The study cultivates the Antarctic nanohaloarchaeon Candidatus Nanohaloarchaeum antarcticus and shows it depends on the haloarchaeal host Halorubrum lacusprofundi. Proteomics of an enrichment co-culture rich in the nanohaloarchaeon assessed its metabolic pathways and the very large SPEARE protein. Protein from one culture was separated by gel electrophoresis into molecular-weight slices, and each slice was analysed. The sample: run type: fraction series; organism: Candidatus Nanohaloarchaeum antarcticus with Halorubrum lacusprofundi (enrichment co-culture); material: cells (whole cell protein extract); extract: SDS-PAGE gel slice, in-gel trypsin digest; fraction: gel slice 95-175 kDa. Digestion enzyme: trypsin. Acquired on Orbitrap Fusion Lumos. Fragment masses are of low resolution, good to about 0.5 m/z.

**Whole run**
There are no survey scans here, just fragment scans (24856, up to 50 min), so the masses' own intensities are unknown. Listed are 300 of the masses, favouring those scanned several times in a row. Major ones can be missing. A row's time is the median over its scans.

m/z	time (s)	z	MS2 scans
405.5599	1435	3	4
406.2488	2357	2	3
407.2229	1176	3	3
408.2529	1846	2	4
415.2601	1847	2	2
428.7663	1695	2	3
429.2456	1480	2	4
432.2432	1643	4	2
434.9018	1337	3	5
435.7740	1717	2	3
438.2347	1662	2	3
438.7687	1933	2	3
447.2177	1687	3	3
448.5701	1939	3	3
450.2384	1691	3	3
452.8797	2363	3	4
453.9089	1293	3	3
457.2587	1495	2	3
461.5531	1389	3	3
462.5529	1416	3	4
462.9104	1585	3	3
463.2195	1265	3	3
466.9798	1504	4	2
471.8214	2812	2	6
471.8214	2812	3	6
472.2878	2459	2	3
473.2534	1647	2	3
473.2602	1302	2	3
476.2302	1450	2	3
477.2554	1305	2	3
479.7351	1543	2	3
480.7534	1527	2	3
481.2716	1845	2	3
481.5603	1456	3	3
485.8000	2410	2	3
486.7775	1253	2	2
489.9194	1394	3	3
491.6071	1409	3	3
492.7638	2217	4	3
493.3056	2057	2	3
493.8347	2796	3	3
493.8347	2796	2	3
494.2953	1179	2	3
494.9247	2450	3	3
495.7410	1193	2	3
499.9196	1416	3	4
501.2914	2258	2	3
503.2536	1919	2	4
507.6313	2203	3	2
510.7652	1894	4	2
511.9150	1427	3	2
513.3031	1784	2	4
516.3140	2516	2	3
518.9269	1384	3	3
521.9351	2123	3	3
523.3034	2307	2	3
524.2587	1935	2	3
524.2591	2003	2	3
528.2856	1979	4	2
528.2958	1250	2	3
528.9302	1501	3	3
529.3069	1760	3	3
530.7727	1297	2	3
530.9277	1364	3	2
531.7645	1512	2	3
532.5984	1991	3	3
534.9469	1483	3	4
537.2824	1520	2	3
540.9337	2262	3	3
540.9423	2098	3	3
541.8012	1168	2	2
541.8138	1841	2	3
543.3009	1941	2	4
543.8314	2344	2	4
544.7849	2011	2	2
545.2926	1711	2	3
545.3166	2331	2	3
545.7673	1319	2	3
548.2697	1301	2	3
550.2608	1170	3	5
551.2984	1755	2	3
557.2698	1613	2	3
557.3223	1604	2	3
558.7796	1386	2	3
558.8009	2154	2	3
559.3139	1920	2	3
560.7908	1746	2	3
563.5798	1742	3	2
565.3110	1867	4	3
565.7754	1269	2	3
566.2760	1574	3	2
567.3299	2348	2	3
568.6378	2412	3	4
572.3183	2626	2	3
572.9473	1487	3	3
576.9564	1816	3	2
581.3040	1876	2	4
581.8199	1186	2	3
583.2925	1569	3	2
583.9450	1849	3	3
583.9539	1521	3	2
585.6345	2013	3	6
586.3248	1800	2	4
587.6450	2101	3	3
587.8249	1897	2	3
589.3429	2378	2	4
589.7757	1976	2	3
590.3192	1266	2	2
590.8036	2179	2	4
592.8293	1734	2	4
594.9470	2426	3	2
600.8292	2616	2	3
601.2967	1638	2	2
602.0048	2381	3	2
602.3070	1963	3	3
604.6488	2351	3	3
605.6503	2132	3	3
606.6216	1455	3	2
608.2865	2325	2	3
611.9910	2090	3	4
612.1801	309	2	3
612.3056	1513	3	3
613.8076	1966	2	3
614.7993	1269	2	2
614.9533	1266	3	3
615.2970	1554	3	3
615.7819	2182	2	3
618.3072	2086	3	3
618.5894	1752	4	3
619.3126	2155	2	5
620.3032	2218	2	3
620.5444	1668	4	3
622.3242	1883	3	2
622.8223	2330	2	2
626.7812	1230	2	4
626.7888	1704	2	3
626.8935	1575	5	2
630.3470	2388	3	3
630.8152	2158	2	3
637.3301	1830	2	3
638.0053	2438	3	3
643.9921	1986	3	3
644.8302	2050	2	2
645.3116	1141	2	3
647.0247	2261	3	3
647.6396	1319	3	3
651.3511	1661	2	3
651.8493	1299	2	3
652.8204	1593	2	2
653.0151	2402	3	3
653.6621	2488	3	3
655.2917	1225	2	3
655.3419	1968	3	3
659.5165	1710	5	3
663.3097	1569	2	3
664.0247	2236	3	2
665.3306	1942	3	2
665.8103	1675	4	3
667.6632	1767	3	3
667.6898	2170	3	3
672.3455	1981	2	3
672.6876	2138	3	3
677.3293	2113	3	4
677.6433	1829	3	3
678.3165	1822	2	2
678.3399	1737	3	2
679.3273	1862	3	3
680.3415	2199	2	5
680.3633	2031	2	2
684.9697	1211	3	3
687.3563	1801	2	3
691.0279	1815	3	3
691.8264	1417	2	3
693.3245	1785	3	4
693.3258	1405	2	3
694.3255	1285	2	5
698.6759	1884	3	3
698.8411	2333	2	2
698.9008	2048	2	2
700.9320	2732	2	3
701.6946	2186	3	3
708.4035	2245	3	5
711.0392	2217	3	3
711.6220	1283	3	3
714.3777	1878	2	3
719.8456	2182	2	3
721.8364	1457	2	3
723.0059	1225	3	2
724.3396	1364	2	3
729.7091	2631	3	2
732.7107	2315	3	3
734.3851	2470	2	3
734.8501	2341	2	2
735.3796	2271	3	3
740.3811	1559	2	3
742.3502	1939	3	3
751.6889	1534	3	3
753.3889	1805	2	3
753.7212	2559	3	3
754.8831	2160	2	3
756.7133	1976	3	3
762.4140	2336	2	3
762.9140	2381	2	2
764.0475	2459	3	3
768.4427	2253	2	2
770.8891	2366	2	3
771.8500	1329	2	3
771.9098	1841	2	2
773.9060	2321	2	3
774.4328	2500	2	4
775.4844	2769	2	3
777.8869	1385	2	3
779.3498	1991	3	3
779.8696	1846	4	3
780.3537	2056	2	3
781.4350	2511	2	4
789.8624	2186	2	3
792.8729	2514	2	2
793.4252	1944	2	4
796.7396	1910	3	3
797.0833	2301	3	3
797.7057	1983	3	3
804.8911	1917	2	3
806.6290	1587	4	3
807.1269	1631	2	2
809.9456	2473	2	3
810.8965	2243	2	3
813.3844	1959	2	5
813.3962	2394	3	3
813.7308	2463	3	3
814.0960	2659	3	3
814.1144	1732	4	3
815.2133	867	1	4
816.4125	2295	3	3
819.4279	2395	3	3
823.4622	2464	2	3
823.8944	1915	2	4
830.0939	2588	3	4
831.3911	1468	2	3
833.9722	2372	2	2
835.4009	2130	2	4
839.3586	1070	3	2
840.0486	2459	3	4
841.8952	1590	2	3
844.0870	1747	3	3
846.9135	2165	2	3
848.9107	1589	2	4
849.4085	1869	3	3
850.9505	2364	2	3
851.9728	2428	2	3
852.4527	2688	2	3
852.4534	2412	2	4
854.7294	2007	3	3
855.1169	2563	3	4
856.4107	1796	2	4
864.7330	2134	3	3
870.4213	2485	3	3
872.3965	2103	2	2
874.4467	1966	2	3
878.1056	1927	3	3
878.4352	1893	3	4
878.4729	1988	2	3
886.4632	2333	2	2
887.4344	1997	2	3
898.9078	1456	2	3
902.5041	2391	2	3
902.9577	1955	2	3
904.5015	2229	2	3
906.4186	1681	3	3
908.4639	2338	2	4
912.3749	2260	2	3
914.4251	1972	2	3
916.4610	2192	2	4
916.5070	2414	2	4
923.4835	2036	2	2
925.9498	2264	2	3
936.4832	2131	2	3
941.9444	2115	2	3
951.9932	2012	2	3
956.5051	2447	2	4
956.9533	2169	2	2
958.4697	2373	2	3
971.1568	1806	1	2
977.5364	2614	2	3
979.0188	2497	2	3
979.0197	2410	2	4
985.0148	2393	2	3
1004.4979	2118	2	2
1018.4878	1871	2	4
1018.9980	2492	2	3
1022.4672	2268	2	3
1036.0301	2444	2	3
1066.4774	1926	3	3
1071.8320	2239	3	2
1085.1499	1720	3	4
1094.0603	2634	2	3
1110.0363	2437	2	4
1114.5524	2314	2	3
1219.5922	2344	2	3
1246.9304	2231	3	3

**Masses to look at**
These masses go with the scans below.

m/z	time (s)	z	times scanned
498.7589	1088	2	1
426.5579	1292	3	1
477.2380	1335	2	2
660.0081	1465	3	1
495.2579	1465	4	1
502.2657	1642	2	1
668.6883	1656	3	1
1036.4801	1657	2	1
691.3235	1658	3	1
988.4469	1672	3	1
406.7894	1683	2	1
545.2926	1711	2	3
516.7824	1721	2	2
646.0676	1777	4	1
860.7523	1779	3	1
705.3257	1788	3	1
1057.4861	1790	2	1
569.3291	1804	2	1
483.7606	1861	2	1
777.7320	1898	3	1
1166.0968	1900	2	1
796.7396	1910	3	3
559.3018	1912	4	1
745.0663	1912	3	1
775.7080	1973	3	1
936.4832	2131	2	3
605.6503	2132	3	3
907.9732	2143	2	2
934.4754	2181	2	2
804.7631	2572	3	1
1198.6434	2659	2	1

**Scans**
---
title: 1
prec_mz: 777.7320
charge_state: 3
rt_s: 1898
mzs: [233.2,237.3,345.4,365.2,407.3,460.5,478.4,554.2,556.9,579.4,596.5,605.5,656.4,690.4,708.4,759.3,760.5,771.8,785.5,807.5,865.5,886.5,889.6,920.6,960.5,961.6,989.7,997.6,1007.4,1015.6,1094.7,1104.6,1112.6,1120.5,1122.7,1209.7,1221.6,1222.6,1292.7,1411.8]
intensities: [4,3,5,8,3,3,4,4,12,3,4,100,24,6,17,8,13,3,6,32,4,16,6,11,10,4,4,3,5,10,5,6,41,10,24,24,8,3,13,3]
Sequence: VHQITEVLSDPPETEPVDVAR, probability 0.99
Fragment assignments: {"605.5": "y11^2", "1112.6": "y10", "807.5": "b7", "656.4": "y6", "1122.7": "b10", "1209.7": "y11", "708.4": "b6", "886.5": "y8", "556.9": "y10^2", "920.6": "b8", "1015.6": "y9", "365.2": "b3", "690.4": "b6-18", "785.5": "y7", "1104.6": "b10-18", "345.4": "y3", "989.7": "b9-18", "478.4": "b4", "596.5": "y11-18^2", "237.3": "b2", "1411.8": "y13", "997.6": "y9-18", "579.4": "b5", "771.8": "precursor-18^3"}

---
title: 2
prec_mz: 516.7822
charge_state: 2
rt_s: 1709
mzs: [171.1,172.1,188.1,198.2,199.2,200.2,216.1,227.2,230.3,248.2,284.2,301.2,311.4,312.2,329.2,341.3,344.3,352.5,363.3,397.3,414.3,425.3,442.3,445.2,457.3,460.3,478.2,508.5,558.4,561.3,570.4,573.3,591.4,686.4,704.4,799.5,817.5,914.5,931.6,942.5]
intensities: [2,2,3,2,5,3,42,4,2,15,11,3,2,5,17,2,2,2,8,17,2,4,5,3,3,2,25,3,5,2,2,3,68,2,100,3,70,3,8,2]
Sequence: TNILIDDTK, probability 0.99
Fragment assignments: {"704.4": "y6", "817.5": "y7", "591.4": "y5", "216.1": "b2", "478.2": "y4", "329.2": "b3", "248.2": "y2", "363.3": "y3", "931.6": "y8", "312.2": "b3-17", "199.2": "b2-17", "442.3": "b4", "425.3": "b4-17", "573.3": "y5-18", "188.1": "a2", "799.5": "y7-18", "914.5": "y8-17", "457.3": "y8-18^2", "301.2": "a3", "686.4": "y6-18", "460.3": "y4-18", "198.2": "b2-18"}

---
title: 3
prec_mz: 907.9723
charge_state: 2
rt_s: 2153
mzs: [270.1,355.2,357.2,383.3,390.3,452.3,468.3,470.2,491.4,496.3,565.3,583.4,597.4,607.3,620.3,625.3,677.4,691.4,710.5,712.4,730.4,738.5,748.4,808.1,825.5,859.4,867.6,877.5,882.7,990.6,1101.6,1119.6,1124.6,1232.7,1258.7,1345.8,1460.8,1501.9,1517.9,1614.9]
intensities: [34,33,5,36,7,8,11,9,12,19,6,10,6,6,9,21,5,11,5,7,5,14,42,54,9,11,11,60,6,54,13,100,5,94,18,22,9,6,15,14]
Sequence: LSPGDIIEIEGAETTAAK, probability 0.99
Fragment assignments: {"1119.6": "y11", "1232.7": "y12", "877.5": "y9", "808.1": "y16^2", "990.6": "y10", "748.4": "y8", "270.1": "a3", "355.2": "b4", "1345.8": "y13", "1517.9": "y15", "1614.9": "y16", "1101.6": "y11-18", "491.4": "y5", "691.4": "y7", "583.4": "b6", "825.5": "b8", "620.3": "y6", "470.2": "b5", "1460.8": "y14", "452.3": "b5-18", "390.3": "y4", "565.3": "b6-18", "730.4": "y8-18", "1124.6": "b11"}

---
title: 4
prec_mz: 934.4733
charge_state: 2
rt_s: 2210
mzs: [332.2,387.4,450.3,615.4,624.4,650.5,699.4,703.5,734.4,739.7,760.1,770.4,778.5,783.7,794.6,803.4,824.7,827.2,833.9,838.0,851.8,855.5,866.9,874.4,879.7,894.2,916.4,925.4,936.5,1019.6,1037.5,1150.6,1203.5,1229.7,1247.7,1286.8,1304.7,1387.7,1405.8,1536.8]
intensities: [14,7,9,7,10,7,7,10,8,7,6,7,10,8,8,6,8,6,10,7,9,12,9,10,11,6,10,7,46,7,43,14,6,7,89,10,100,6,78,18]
Sequence: LAFMTGPLTGTQTVMSGR, probability 0.99
Fragment assignments: {"1304.7": "y13", "1247.7": "y12", "1405.8": "y14", "936.5": "y9", "1037.5": "y10", "1536.8": "y15", "1150.6": "y11", "332.2": "b3", "879.7": "y8", "624.4": "y12^2", "778.5": "y7", "703.5": "y14^2", "450.3": "y4", "650.5": "y6", "1229.7": "y12-18", "925.4": "precursor-18^2", "615.4": "y12-18^2", "1019.6": "y10-18", "760.1": "y15-18^2", "803.4": "a8", "1387.7": "y14-18"}

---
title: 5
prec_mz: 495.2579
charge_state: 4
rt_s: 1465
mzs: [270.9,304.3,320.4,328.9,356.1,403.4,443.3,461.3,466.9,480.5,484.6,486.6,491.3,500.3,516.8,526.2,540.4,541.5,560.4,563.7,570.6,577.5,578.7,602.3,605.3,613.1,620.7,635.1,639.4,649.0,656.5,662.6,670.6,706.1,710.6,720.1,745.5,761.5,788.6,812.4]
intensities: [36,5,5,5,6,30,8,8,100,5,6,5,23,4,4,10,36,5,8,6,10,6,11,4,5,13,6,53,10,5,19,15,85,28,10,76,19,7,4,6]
Sequence: DLRDRPVTEGEAVHVER, probability 0.99
Fragment assignments: {"670.6": "b12^2", "720.1": "b13^2", "635.1": "b11^2", "540.4": "y4", "270.9": "y4^2", "403.4": "y3", "656.5": "b5", "639.4": "y5", "710.6": "y6", "526.2": "b14^3 or y14-18^3", "570.6": "b10^2", "304.3": "y2", "328.9": "b5^2", "541.5": "y4 M+1", "500.3": "b4"}

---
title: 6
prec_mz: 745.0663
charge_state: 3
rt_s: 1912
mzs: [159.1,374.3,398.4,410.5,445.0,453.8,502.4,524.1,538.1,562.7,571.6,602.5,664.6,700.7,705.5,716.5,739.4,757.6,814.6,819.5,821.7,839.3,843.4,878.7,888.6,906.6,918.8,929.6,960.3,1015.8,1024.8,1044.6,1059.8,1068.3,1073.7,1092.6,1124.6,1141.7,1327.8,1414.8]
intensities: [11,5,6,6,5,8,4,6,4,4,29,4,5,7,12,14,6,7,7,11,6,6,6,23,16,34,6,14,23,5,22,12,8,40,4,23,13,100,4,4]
Sequence: QRLPPLNSWPDNVNLDKAR, probability 0.99
Fragment assignments: {"1141.7": "y10", "906.6": "b8", "571.6": "y10^2", "878.7": "a8", "1092.6": "b9", "888.6": "b8-18", "716.5": "y6", "929.6": "y8", "1124.6": "y10-17", "1044.6": "y9", "705.5": "b6", "819.5": "b7", "159.1": "immonium W", "453.8": "b8^2", "410.5": "b7^2", "821.7": "y14^2", "918.8": "y16^2", "398.4": "b3", "739.4": "precursor-18^3", "664.6": "y11^2", "374.3": "y3", "538.1": "b9-18^2", "1327.8": "y11", "602.5": "y5", "1414.8": "y12"}

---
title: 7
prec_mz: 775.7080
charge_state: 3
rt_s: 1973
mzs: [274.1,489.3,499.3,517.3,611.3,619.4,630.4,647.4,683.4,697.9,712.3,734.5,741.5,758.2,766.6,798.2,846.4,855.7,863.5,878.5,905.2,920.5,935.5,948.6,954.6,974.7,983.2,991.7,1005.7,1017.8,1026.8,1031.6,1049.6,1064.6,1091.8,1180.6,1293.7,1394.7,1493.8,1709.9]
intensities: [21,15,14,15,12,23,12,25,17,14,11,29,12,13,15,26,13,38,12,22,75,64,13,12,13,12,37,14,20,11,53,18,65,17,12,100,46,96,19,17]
Sequence: SGESGVVDTVTLMEGEDGSKLSK, probability 0.99
Fragment assignments: {"1180.6": "y11", "1394.7": "y13", "905.2": "y17^2", "1049.6": "y10", "920.5": "y9", "1026.8": "y20^2", "1293.7": "y12", "855.7": "y16^2", "983.2": "y19^2", "734.5": "y7", "798.2": "y15^2", "647.4": "y12^2", "619.4": "y6", "274.1": "b3", "1493.8": "y14", "1031.6": "y10-18", "1709.9": "y16", "489.3": "a6", "499.3": "b6-18", "697.9": "y13^2", "954.6": "y18^2", "863.5": "y8", "1017.8": "y20-18^2"}

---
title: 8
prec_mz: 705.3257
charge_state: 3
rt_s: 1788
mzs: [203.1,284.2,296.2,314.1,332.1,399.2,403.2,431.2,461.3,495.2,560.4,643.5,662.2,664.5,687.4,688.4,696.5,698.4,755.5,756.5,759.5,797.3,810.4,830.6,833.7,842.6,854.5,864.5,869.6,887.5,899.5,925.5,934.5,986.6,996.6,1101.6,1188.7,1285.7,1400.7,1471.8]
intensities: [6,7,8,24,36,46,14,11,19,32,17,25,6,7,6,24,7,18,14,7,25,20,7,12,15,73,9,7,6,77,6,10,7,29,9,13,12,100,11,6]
Sequence: (+42.01)-SSDVPDADPSDVGAAQVTNAR, probability 0.99
Fragment assignments: {"1285.7": "y13", "887.5": "y9", "842.6": "y17^2", "332.1": "b3", "986.6": "y10", "759.5": "y7", "643.5": "y13^2", "688.4": "y6", "314.1": "b3-18", "461.3": "y4", "560.4": "y5", "833.7": "y17-18^2", "403.2": "a4", "1101.6": "y11", "830.6": "y8", "1188.7": "y12", "431.2": "b4", "1400.7": "y14", "1471.8": "y15"}

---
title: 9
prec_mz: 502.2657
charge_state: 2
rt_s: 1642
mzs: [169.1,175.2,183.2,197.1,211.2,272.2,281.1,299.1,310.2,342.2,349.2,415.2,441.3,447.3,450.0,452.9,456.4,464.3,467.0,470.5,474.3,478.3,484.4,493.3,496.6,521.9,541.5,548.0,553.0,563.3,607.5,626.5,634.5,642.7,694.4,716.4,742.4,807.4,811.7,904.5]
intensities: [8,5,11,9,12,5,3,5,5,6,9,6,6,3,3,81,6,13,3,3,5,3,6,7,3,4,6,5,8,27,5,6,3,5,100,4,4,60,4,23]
Sequence: VPIMVDSSR, probability 0.99
Fragment assignments: {"694.4": "y6", "452.9": "y8^2", "807.4": "y7", "563.3": "y5", "904.5": "y8", "464.3": "y4", "349.2": "y3", "197.1": "b2", "169.1": "a2", "493.3": "precursor-18^2", "441.3": "b4", "310.2": "b3", "175.2": "y1", "742.4": "b7", "447.3": "y4-17"}

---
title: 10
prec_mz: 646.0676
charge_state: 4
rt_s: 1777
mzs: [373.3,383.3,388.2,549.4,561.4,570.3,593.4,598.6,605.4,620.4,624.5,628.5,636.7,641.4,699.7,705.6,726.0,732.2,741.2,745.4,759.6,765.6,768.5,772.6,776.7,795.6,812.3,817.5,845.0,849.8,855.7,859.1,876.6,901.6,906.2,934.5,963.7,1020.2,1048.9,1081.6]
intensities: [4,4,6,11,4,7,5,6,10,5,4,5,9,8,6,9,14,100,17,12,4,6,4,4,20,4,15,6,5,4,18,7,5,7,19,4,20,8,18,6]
Sequence: GDNTPGLDTSAAALGHERPDVPAYR with an M+1 precursor, probability 0.99
Fragment assignments: {"732.2": "y21^3 or y13-18^2", "963.7": "y18^2", "776.7": "y14^2", "906.2": "y17^2", "855.7": "y16^2", "1048.9": "y20^2", "741.2": "y13^2", "812.3": "y15^2", "605.4": "y5", "705.6": "y12^2", "641.4": "precursor-18^4", "1020.2": "y19^2", "817.5": "y7", "388.2": "b4", "620.4": "y10^2"}

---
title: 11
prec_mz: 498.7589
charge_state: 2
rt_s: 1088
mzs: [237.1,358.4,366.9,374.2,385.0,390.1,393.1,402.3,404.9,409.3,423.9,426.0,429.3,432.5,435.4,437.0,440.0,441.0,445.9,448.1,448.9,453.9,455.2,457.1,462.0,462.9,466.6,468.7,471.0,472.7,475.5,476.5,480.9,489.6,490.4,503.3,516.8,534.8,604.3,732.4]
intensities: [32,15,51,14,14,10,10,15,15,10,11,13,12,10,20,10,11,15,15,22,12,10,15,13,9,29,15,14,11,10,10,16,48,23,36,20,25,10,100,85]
Sequence: TYKTEAQR, probability 0.99
Fragment assignments: {"604.3": "y5", "732.4": "y6", "366.9": "y6^2", "237.1": "a2", "503.3": "y4", "374.2": "y3", "393.1": "b3"}

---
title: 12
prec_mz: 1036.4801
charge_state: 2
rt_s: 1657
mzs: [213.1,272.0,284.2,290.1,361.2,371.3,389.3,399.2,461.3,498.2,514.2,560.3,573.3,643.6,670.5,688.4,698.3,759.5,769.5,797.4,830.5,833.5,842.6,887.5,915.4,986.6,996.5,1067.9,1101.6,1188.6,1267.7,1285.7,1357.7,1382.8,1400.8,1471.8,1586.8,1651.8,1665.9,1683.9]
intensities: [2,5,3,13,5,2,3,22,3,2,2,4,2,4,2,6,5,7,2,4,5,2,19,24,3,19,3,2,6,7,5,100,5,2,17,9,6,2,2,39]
Relative to scan 8, this peptide measures about 42.01 Da lighter. Shared peaks include that scan's y10, y11, y12, y13, y13^2, y14, y15 and y17^2. Moved by the same mass: that scan's b3 to 290.1, b4 to 389.3.
Sequence: SSDVPDADPSDVGAAQVTNAR, probability 0.99
Fragment assignments: {"1285.7": "y13", "1683.9": "y17", "887.5": "y9", "986.6": "y10", "842.6": "y17^2", "1400.8": "y14", "290.1": "b3", "1471.8": "y15", "1188.6": "y12", "1586.8": "y16", "1101.6": "y11", "688.4": "y6", "830.5": "y8", "1267.7": "y13-18", "272.0": "b3-18", "361.2": "a4", "560.3": "y5", "643.6": "y13^2", "461.3": "y4", "389.3": "b4", "1665.9": "y17-18", "769.5": "b8-18", "1382.8": "y14-18", "573.3": "a6", "670.5": "y6-18", "371.3": "b4-18"}

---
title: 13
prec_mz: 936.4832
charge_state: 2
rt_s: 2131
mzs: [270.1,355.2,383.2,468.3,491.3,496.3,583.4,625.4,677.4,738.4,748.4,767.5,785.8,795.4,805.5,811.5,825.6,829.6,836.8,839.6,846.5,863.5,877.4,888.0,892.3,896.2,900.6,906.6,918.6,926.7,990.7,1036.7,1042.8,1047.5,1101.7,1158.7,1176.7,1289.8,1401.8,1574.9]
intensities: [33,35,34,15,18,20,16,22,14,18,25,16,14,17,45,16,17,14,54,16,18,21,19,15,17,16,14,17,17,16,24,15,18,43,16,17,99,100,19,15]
Compared with scan 3, this peptide measures about 57.02 Da heavier. The peaks in common include scan 3's b4, b6, b8 and y5. Moved by the same mass: that scan's y6 to 677.4, y7 to 748.4, y8 to 805.5, y10 to 1047.5, y11 to 1176.7.
Sequence: LSPGDIIEIEGAE(+57.02)TTAAK, probability 0.85; else none of these, probability 0.15
Fragment assignments: {"1289.8": "y12", "1176.7": "y11", "836.8": "y16^2", "805.5": "y8", "1047.5": "y10", "355.2": "b4", "270.1": "a3", "748.4": "y7", "491.3": "y5", "1158.7": "y11-18", "825.6": "b8", "583.4": "b6", "1574.9": "y15", "677.4": "y6"}

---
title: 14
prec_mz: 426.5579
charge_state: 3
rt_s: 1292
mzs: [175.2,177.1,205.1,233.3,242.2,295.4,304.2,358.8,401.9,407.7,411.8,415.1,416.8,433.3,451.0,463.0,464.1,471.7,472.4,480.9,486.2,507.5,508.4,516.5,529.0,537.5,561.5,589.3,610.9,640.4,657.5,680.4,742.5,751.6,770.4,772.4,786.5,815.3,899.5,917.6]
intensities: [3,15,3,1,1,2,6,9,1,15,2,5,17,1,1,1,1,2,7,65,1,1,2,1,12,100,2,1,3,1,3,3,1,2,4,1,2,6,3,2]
Sequence: GFLKNEREER, probability 0.99
Fragment assignments: {"537.5": "y8^2", "480.9": "y7^2", "416.8": "y6^2", "177.1": "a2", "407.7": "y9^3 or y6-18^2", "358.8": "y8^3", "815.3": "y6-17", "304.2": "y2", "610.9": "y9^2", "205.1": "b2", "175.2": "y1", "295.4": "y4^2"}

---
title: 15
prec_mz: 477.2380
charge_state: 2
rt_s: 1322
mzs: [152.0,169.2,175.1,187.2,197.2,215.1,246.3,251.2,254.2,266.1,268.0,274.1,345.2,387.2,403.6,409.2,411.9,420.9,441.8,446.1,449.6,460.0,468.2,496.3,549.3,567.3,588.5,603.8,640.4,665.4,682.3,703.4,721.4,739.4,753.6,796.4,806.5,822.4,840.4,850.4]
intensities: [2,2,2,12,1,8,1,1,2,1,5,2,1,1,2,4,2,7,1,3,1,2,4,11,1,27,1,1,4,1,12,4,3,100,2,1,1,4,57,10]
Sequence: LTGDASYAR, probability 0.99
Fragment assignments: {"739.4": "y7", "840.4": "y8", "567.3": "y5", "187.2": "a2", "682.3": "y6", "496.3": "y4", "215.1": "b2", "420.9": "y8^2", "822.4": "y8-18", "468.2": "precursor-18^2", "409.2": "y3", "721.4": "y7-18", "175.1": "y1", "387.2": "b4"}

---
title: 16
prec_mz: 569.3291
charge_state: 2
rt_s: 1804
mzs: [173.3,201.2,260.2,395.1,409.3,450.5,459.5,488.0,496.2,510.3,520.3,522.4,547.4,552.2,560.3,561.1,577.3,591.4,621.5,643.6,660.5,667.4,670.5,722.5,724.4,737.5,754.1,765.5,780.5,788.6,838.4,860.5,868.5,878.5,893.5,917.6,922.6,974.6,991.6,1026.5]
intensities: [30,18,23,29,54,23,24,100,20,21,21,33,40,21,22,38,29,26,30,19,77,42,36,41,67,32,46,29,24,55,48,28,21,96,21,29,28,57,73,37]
Sequence: YGEKLSSLLK, probability 0.99
Fragment assignments: {"488.0": "y9^2", "878.5": "b8", "660.5": "y6", "991.6": "b9", "974.6": "y9", "788.6": "y7", "547.4": "y5", "395.1": "y7^2", "765.5": "b7", "917.6": "y8", "860.5": "b8-18", "591.4": "b5", "459.5": "y8^2", "260.2": "y2", "560.3": "precursor-18^2"}

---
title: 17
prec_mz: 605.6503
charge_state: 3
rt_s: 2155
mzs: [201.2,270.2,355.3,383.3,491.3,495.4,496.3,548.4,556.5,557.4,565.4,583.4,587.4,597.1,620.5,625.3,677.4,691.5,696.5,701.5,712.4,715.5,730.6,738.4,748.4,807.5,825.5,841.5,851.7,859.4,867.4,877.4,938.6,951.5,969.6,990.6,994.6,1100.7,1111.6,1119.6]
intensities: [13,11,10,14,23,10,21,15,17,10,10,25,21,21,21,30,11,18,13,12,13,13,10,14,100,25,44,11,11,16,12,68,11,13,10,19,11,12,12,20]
Same neutral mass as scan 3, at another charge and at about the same time. Shared peaks include that scan's b8, y5, y6, y7, y8, y9, y10 and y11.
Sequence: LSPGDIIEIEGAETTAAK, probability 0.99
Fragment assignments: {"748.4": "y8", "877.4": "y9", "825.5": "b8", "807.5": "b8-18", "583.4": "b6", "491.3": "y5", "620.5": "y6", "1119.6": "y11", "990.6": "y10", "691.5": "y7", "696.5": "b7", "201.2": "b2", "270.2": "a3", "851.7": "y17^2", "938.6": "b9", "565.4": "b6-18", "355.3": "b4"}

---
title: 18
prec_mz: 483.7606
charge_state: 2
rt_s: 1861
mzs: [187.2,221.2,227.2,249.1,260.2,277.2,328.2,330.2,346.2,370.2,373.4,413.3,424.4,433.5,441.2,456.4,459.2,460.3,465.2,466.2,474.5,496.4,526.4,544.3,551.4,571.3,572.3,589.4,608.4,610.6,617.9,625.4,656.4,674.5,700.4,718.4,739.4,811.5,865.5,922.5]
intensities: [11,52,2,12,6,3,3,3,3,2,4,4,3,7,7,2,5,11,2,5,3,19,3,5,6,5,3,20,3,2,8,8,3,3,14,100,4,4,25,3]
Sequence: TFEESLLK, probability 0.99
Fragment assignments: {"718.4": "y6", "221.2": "a2", "865.5": "y7", "589.4": "y5", "700.4": "y6-18", "249.1": "b2", "460.3": "y4", "433.5": "y7^2", "260.2": "y2", "571.3": "y5-18", "373.4": "y3"}

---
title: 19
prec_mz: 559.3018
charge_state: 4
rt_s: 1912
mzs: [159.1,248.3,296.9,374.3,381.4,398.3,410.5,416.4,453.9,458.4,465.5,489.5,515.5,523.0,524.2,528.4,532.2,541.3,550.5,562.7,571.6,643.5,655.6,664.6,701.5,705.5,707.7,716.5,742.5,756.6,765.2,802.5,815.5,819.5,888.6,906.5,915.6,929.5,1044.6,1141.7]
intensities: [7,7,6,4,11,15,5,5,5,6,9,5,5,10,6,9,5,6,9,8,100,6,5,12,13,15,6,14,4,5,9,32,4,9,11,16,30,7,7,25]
Sequence: QRLPPLNSWPDNVNLDKAR with an M+1 precursor, probability 0.99
Fragment assignments: {"571.6": "y10^2", "802.5": "b7-17", "1141.7": "y10", "906.5": "b8", "705.5": "b6", "398.3": "b3", "716.5": "y6", "664.6": "y11^2", "888.6": "b8-18", "381.4": "y10^3 or b3-17", "523.0": "y9^2", "819.5": "b7", "465.5": "y8^2", "765.2": "y13^2", "929.5": "y8", "1044.6": "y9", "248.3": "b4^2", "159.1": "immonium W", "296.9": "b5^2", "489.5": "y4", "453.9": "b8^2", "410.5": "b7^2", "374.3": "y3", "815.5": "y7"}

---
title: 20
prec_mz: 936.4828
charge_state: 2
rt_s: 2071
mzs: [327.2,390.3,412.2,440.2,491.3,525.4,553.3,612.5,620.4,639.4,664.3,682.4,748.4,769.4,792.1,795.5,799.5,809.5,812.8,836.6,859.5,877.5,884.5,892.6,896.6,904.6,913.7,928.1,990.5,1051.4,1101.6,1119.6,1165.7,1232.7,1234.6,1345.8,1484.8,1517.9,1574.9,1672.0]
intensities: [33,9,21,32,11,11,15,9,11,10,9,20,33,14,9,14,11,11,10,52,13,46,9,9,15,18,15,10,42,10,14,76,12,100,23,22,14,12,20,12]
Same precursor as scan 13. A modification may sit on another residue here, which would move the fragments between the two sites. Recurring here: scan 13's y5, y15 and y16^2.
Sequence: LSPGD(+57.02)IIEIEGAETTAAK, probability 0.75; else none of these, probability 0.25
Fragment assignments: {"1232.7": "y12", "1119.6": "y11", "836.6": "y16^2", "877.5": "y9", "990.5": "y10", "748.4": "y8", "327.2": "a4", "1234.6": "b12-18", "1345.8": "y13", "1574.9": "y15", "1101.6": "y11-18", "859.5": "y9-18", "1517.9": "y14", "1672.0": "y16", "620.4": "y6", "491.3": "y5", "390.3": "y4", "612.5": "a6"}

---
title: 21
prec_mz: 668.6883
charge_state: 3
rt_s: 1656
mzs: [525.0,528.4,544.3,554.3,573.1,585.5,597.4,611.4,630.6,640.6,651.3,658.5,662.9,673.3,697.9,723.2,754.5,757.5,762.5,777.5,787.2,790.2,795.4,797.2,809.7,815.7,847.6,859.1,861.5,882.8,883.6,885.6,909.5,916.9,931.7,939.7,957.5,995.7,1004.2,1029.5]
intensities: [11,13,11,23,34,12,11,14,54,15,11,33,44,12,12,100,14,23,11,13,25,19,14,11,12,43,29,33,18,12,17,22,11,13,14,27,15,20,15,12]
Sequence: DGDSGKIYIVQARPETVR, probability 0.99
Fragment assignments: {"723.2": "y12^2", "630.6": "y17^3", "662.9": "precursor-18^3", "815.7": "y14^2 or b15^2", "573.1": "y15^3", "859.1": "y15^2", "787.2": "y13^2", "757.5": "y6", "916.9": "y16^2", "528.4": "y9^2", "673.3": "b7", "544.3": "y14^3 or b15^3"}

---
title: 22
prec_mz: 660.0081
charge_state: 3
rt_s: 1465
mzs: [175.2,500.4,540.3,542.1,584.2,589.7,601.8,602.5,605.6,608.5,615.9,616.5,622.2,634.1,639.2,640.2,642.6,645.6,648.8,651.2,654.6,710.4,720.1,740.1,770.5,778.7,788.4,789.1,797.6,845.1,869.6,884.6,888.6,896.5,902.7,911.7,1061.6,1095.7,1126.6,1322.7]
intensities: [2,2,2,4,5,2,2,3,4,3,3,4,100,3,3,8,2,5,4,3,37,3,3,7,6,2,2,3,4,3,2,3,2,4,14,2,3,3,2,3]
The same neutral mass as scan 5, at another charge and at about the same time. Recurring here: that scan's b4, b13^2, y4 and y6.
Sequence: DLRDRPVTEGEAVHVER, probability 0.99
Fragment assignments: {"902.7": "b16^2", "740.1": "y13^2", "584.2": "y15^3", "896.5": "y8", "797.6": "y14^2", "542.1": "b9^2", "720.1": "b13^2", "710.4": "y6", "1322.7": "y12", "175.2": "y1", "540.3": "y4", "1126.6": "y10", "500.4": "b4"}

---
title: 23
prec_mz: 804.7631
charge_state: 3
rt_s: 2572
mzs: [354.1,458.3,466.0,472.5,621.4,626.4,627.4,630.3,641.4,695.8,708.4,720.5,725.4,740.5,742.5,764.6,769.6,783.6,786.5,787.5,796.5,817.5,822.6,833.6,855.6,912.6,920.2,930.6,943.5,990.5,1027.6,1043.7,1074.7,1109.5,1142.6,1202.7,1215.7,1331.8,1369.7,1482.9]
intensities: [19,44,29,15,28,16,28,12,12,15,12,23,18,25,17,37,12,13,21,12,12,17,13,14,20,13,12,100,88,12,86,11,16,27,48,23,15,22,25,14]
Sequence: LM(+15.99)PVGLLDLNDGDLPLVYPVDK, probability 0.99
Fragment assignments: {"930.6": "y8", "1027.6": "y19^2", "458.3": "y4", "466.0": "y8^2", "627.4": "b6", "621.4": "y5", "1369.7": "b13", "740.5": "b7", "720.5": "y6", "855.6": "b8", "1215.7": "y11", "1482.9": "b14", "833.6": "y7", "912.6": "y8-18", "1043.7": "y9"}

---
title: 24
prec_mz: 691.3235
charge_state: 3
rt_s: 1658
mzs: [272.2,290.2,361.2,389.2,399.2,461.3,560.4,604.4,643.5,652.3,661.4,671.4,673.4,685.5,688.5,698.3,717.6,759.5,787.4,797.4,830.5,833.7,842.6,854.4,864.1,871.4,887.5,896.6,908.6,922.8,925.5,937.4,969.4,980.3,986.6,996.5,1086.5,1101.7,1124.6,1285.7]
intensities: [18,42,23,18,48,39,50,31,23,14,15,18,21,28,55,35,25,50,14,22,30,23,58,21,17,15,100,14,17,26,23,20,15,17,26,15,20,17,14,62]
The same neutral mass as scan 12, at another charge and at about the same time. The peaks in common include scan 12's y6, y8, y9, y10, y11, y13, y13^2 and y17^2.
Sequence: SSDVPDADPSDVGAAQVTNAR, probability 0.99
Fragment assignments: {"887.5": "y9", "1285.7": "y13", "842.6": "y17^2", "688.5": "y6", "759.5": "y7", "560.4": "y5", "290.2": "b3", "461.3": "y4", "830.5": "y8", "685.5": "precursor-18^3", "986.6": "y10", "643.5": "y13^2", "361.2": "a4", "797.4": "b17-18^2", "1086.5": "b11", "671.4": "y6-17", "272.2": "b3-18", "389.2": "b4", "1101.7": "y11", "787.4": "b8"}

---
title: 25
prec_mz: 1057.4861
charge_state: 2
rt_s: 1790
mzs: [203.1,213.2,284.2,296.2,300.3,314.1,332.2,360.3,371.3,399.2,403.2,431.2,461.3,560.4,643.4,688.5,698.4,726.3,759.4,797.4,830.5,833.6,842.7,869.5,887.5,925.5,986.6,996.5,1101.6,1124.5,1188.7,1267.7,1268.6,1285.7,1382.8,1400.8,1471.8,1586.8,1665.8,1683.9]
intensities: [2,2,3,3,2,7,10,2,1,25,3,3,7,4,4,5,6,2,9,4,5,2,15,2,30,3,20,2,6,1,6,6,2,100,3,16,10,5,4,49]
The same neutral mass as scan 8, in a different charge state and at about the same time. The peaks in common include that scan's y9, y10, y11, y12, y13, y14, y15 and y17^2.
Sequence: (+42.01)-SSDVPDADPSDVGAAQVTNAR, probability 0.99
Fragment assignments: {"1285.7": "y13", "1683.9": "y17", "887.5": "y9", "986.6": "y10", "1400.8": "y14", "842.7": "y17^2", "332.2": "b3", "1471.8": "y15", "759.4": "y7", "314.1": "b3-18", "461.3": "y4", "1188.7": "y12", "1101.6": "y11", "1267.7": "y13-18", "688.5": "y6", "830.5": "y8", "1586.8": "y16", "560.4": "y5", "1665.8": "y17-18", "431.2": "b4", "403.2": "a4", "1382.8": "y14-18", "833.6": "y17-18^2", "360.3": "y3", "869.5": "y9-18"}

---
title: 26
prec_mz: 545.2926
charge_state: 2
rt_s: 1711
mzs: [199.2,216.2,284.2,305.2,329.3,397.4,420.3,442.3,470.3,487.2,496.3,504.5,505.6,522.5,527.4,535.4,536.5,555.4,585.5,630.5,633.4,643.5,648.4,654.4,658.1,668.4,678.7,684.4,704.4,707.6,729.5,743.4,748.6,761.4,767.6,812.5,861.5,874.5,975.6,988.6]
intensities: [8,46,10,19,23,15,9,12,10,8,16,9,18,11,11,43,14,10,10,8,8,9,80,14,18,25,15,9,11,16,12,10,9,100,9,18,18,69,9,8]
Sequence: TNILIDD(+57.02)TK, probability 0.30; else TNILIDDTK(+57.02), probability 0.25; else none of these, probability 0.45
The site of the modification is ambiguous.
Fragment assignments (top candidate): {"761.4": "y6", "648.4": "y5", "874.5": "y7", "216.2": "b2", "535.4": "y4", "329.3": "b3", "442.3": "b4", "527.4": "a5", "555.4": "b5", "743.4": "y6-18", "420.3": "y3", "988.6": "y8", "199.2": "b2-17", "630.5": "y5-18"}

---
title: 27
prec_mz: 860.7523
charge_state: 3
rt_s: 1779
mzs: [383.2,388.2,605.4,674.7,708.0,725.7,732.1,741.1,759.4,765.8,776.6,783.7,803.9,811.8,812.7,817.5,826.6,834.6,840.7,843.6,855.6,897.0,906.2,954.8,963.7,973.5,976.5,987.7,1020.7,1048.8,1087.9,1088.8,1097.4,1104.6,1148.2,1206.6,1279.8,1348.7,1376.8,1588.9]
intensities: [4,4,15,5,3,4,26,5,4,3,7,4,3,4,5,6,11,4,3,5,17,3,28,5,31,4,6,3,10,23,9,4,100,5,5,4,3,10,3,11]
Sequence: GDNTPGLDTSAAALGHERPDVPAYR, probability 0.90
Fragment assignments: {"1097.4": "y21^2", "963.7": "y18^2", "906.2": "y17^2", "732.1": "y21^3 or y13-18^2", "1048.8": "y20^2", "855.6": "y16^2", "605.4": "y5", "776.6": "y14^2", "817.5": "y7", "741.1": "y13^2", "388.2": "b4", "811.8": "y15^2", "973.5": "y8", "897.0": "y17-18^2", "1279.8": "y11-17"}

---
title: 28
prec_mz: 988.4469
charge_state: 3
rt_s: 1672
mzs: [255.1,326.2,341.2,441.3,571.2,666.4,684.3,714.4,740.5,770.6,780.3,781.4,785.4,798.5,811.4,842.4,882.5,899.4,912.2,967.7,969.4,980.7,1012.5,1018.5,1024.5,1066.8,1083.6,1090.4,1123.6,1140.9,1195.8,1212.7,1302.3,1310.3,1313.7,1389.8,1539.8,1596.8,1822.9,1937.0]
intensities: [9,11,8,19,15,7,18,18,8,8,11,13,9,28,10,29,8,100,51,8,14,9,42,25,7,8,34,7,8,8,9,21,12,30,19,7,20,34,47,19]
Sequence: GQSAPDQTEINPEGPETEAIGGAGTDHER, probability 0.99
Fragment assignments: {"899.4": "y9", "912.2": "y18^2", "1822.9": "y18", "1012.5": "y10", "1596.8": "y16", "1083.6": "y11", "842.4": "y8", "1212.7": "y12", "1539.8": "y15", "1313.7": "y13", "1937.0": "y19", "441.3": "y3 or b5", "684.3": "b7", "714.4": "y6", "571.2": "b11^2", "326.2": "b4-18", "255.1": "b3-18", "785.4": "b8 or y7", "1195.8": "b25-18^2 or y23-18^2", "1123.6": "b11-18", "770.6": "y15^2", "967.7": "b19-18^2", "1140.9": "y22^2", "882.5": "y9-17", "666.4": "b7-18", "1389.8": "y27^2"}

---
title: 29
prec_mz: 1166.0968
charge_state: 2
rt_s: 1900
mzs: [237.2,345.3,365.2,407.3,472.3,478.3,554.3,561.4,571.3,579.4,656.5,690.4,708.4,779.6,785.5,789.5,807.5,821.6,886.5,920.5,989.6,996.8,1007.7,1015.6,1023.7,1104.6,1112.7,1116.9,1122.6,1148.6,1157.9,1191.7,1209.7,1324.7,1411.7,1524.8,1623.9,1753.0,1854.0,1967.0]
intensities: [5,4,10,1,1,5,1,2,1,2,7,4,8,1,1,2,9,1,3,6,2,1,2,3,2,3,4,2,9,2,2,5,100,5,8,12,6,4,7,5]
Same neutral mass as scan 1, in a different charge state and at about the same time. Shared peaks include scan 1's y3, y6, y7, y8, y9, y10, y11 and y13.
Sequence: VHQITEVLSDPPETEPVDVAR, probability 0.99
Fragment assignments: {"1209.7": "y11", "1524.8": "y14", "365.2": "b3", "1122.6": "b10", "807.5": "b7", "1411.7": "y13", "708.4": "b6", "656.5": "y6", "920.5": "b8", "1623.9": "y15", "1324.7": "y12", "478.3": "b4", "237.2": "b2", "1967.0": "y18", "345.3": "y3", "690.4": "b6-18", "1112.7": "y10", "1753.0": "y16", "886.5": "y8", "1104.6": "b10-18", "1015.6": "y9", "579.4": "b5", "1007.7": "b9", "561.4": "b5-18", "789.5": "b7-18", "989.6": "b9-18", "785.5": "y7"}

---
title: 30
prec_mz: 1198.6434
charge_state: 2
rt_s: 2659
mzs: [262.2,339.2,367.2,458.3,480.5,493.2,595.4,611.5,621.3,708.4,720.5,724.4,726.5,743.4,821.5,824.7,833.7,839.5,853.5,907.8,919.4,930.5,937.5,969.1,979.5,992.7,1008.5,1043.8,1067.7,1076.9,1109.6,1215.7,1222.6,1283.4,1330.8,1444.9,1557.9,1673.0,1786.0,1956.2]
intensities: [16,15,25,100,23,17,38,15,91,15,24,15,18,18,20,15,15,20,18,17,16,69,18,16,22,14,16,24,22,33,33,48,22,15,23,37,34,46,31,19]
Against scan 23, this peptide measures about 16.00 Da lighter. Shared peaks include scan 23's y4, y5, y6, y7, y8, y9 and y11. Shifted by that mass: scan 23's b6 to 611.5, b7 to 724.4, b8 to 839.5.
Sequence: LMPVGLLDLNDGDLPLVYPVDK, probability 0.99
Fragment assignments: {"458.3": "y4", "621.3": "y5", "930.5": "y8", "1215.7": "y11", "1673.0": "y15", "1444.9": "y13", "1557.9": "y14", "1076.9": "y20^2", "1786.0": "y16", "720.5": "y6", "1043.8": "y9", "480.5": "b5-18", "1330.8": "y12", "1067.7": "y20-18^2", "839.5": "b8", "821.5": "b8-18", "1956.2": "y18", "262.2": "y2", "833.7": "y7", "724.4": "b7", "611.5": "b6"}

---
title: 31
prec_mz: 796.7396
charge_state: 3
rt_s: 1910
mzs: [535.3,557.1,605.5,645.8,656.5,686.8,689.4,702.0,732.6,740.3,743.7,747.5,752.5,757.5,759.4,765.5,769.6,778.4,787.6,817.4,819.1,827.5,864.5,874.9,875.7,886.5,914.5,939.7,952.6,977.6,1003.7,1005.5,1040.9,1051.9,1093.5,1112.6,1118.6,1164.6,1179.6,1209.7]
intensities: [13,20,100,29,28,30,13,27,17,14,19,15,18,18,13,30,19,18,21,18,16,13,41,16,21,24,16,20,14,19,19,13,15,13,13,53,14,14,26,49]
Sequence: (+57.02)-VHQITEVLSDPPETEPVDVAR, probability 0.25; else VH(+57.02)QITEVLSDPPETEPVDVAR, probability 0.10; else none of these, probability 0.65
The site of the modification is ambiguous.
Fragment assignments (top candidate): {"605.5": "y11^2", "1112.6": "y10", "1209.7": "y11", "864.5": "b7", "765.5": "b6", "656.5": "y6", "1179.6": "b10", "886.5": "y8", "557.1": "y10^2", "977.6": "b8", "747.5": "b6-18"}

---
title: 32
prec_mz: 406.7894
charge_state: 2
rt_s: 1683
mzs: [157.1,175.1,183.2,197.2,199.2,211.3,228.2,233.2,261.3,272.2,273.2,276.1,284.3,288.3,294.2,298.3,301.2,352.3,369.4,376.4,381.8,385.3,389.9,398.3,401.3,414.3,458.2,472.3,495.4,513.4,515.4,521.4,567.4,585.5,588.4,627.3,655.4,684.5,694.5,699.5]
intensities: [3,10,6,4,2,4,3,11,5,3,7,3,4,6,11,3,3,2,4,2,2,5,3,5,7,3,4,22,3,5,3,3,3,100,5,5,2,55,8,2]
Sequence: KVLAILR, probability 0.99
Fragment assignments: {"585.5": "y5", "684.5": "y6", "472.3": "y4", "175.1": "y1", "401.3": "y3", "288.3": "y2", "211.3": "b2-17", "228.2": "b2", "157.1": "y1-18", "567.4": "y5-18"}

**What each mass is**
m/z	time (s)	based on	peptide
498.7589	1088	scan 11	TYKTEAQR
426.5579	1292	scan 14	GFLKNEREER
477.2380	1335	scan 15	LTGDASYAR
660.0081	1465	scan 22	DLRDRPVTEGEAVHVER
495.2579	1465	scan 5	DLRDRPVTEGEAVHVER
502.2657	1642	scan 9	VPIMVDSSR
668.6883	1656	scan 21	DGDSGKIYIVQARPETVR
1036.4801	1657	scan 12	SSDVPDADPSDVGAAQVTNAR
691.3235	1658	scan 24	SSDVPDADPSDVGAAQVTNAR
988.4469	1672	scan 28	GQSAPDQTEINPEGPETEAIGGAGTDHER
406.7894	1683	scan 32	KVLAILR
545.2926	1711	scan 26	TNILIDD(+57.02)TK (only a guess)
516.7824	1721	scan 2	TNILIDDTK
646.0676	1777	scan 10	GDNTPGLDTSAAALGHERPDVPAYR with an M+1 precursor
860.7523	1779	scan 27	GDNTPGLDTSAAALGHERPDVPAYR
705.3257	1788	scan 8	(+42.01)-SSDVPDADPSDVGAAQVTNAR
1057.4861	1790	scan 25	(+42.01)-SSDVPDADPSDVGAAQVTNAR
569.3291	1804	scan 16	YGEKLSSLLK
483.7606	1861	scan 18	TFEESLLK
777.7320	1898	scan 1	VHQITEVLSDPPETEPVDVAR
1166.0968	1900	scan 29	VHQITEVLSDPPETEPVDVAR
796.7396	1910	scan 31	(+57.02)-VHQITEVLSDPPETEPVDVAR (only a guess)
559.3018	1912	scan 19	QRLPPLNSWPDNVNLDKAR with an M+1 precursor
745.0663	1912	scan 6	QRLPPLNSWPDNVNLDKAR
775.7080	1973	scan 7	SGESGVVDTVTLMEGEDGSKLSK
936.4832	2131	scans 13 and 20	LSPGDIIEIEGAE(+57.02)TTAAK
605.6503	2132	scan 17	LSPGDIIEIEGAETTAAK
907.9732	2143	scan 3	LSPGDIIEIEGAETTAAK
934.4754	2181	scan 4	LAFMTGPLTGTQTVMSGR
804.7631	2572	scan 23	LM(+15.99)PVGLLDLNDGDLPLVYPVDK
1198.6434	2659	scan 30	LMPVGLLDLNDGDLPLVYPVDK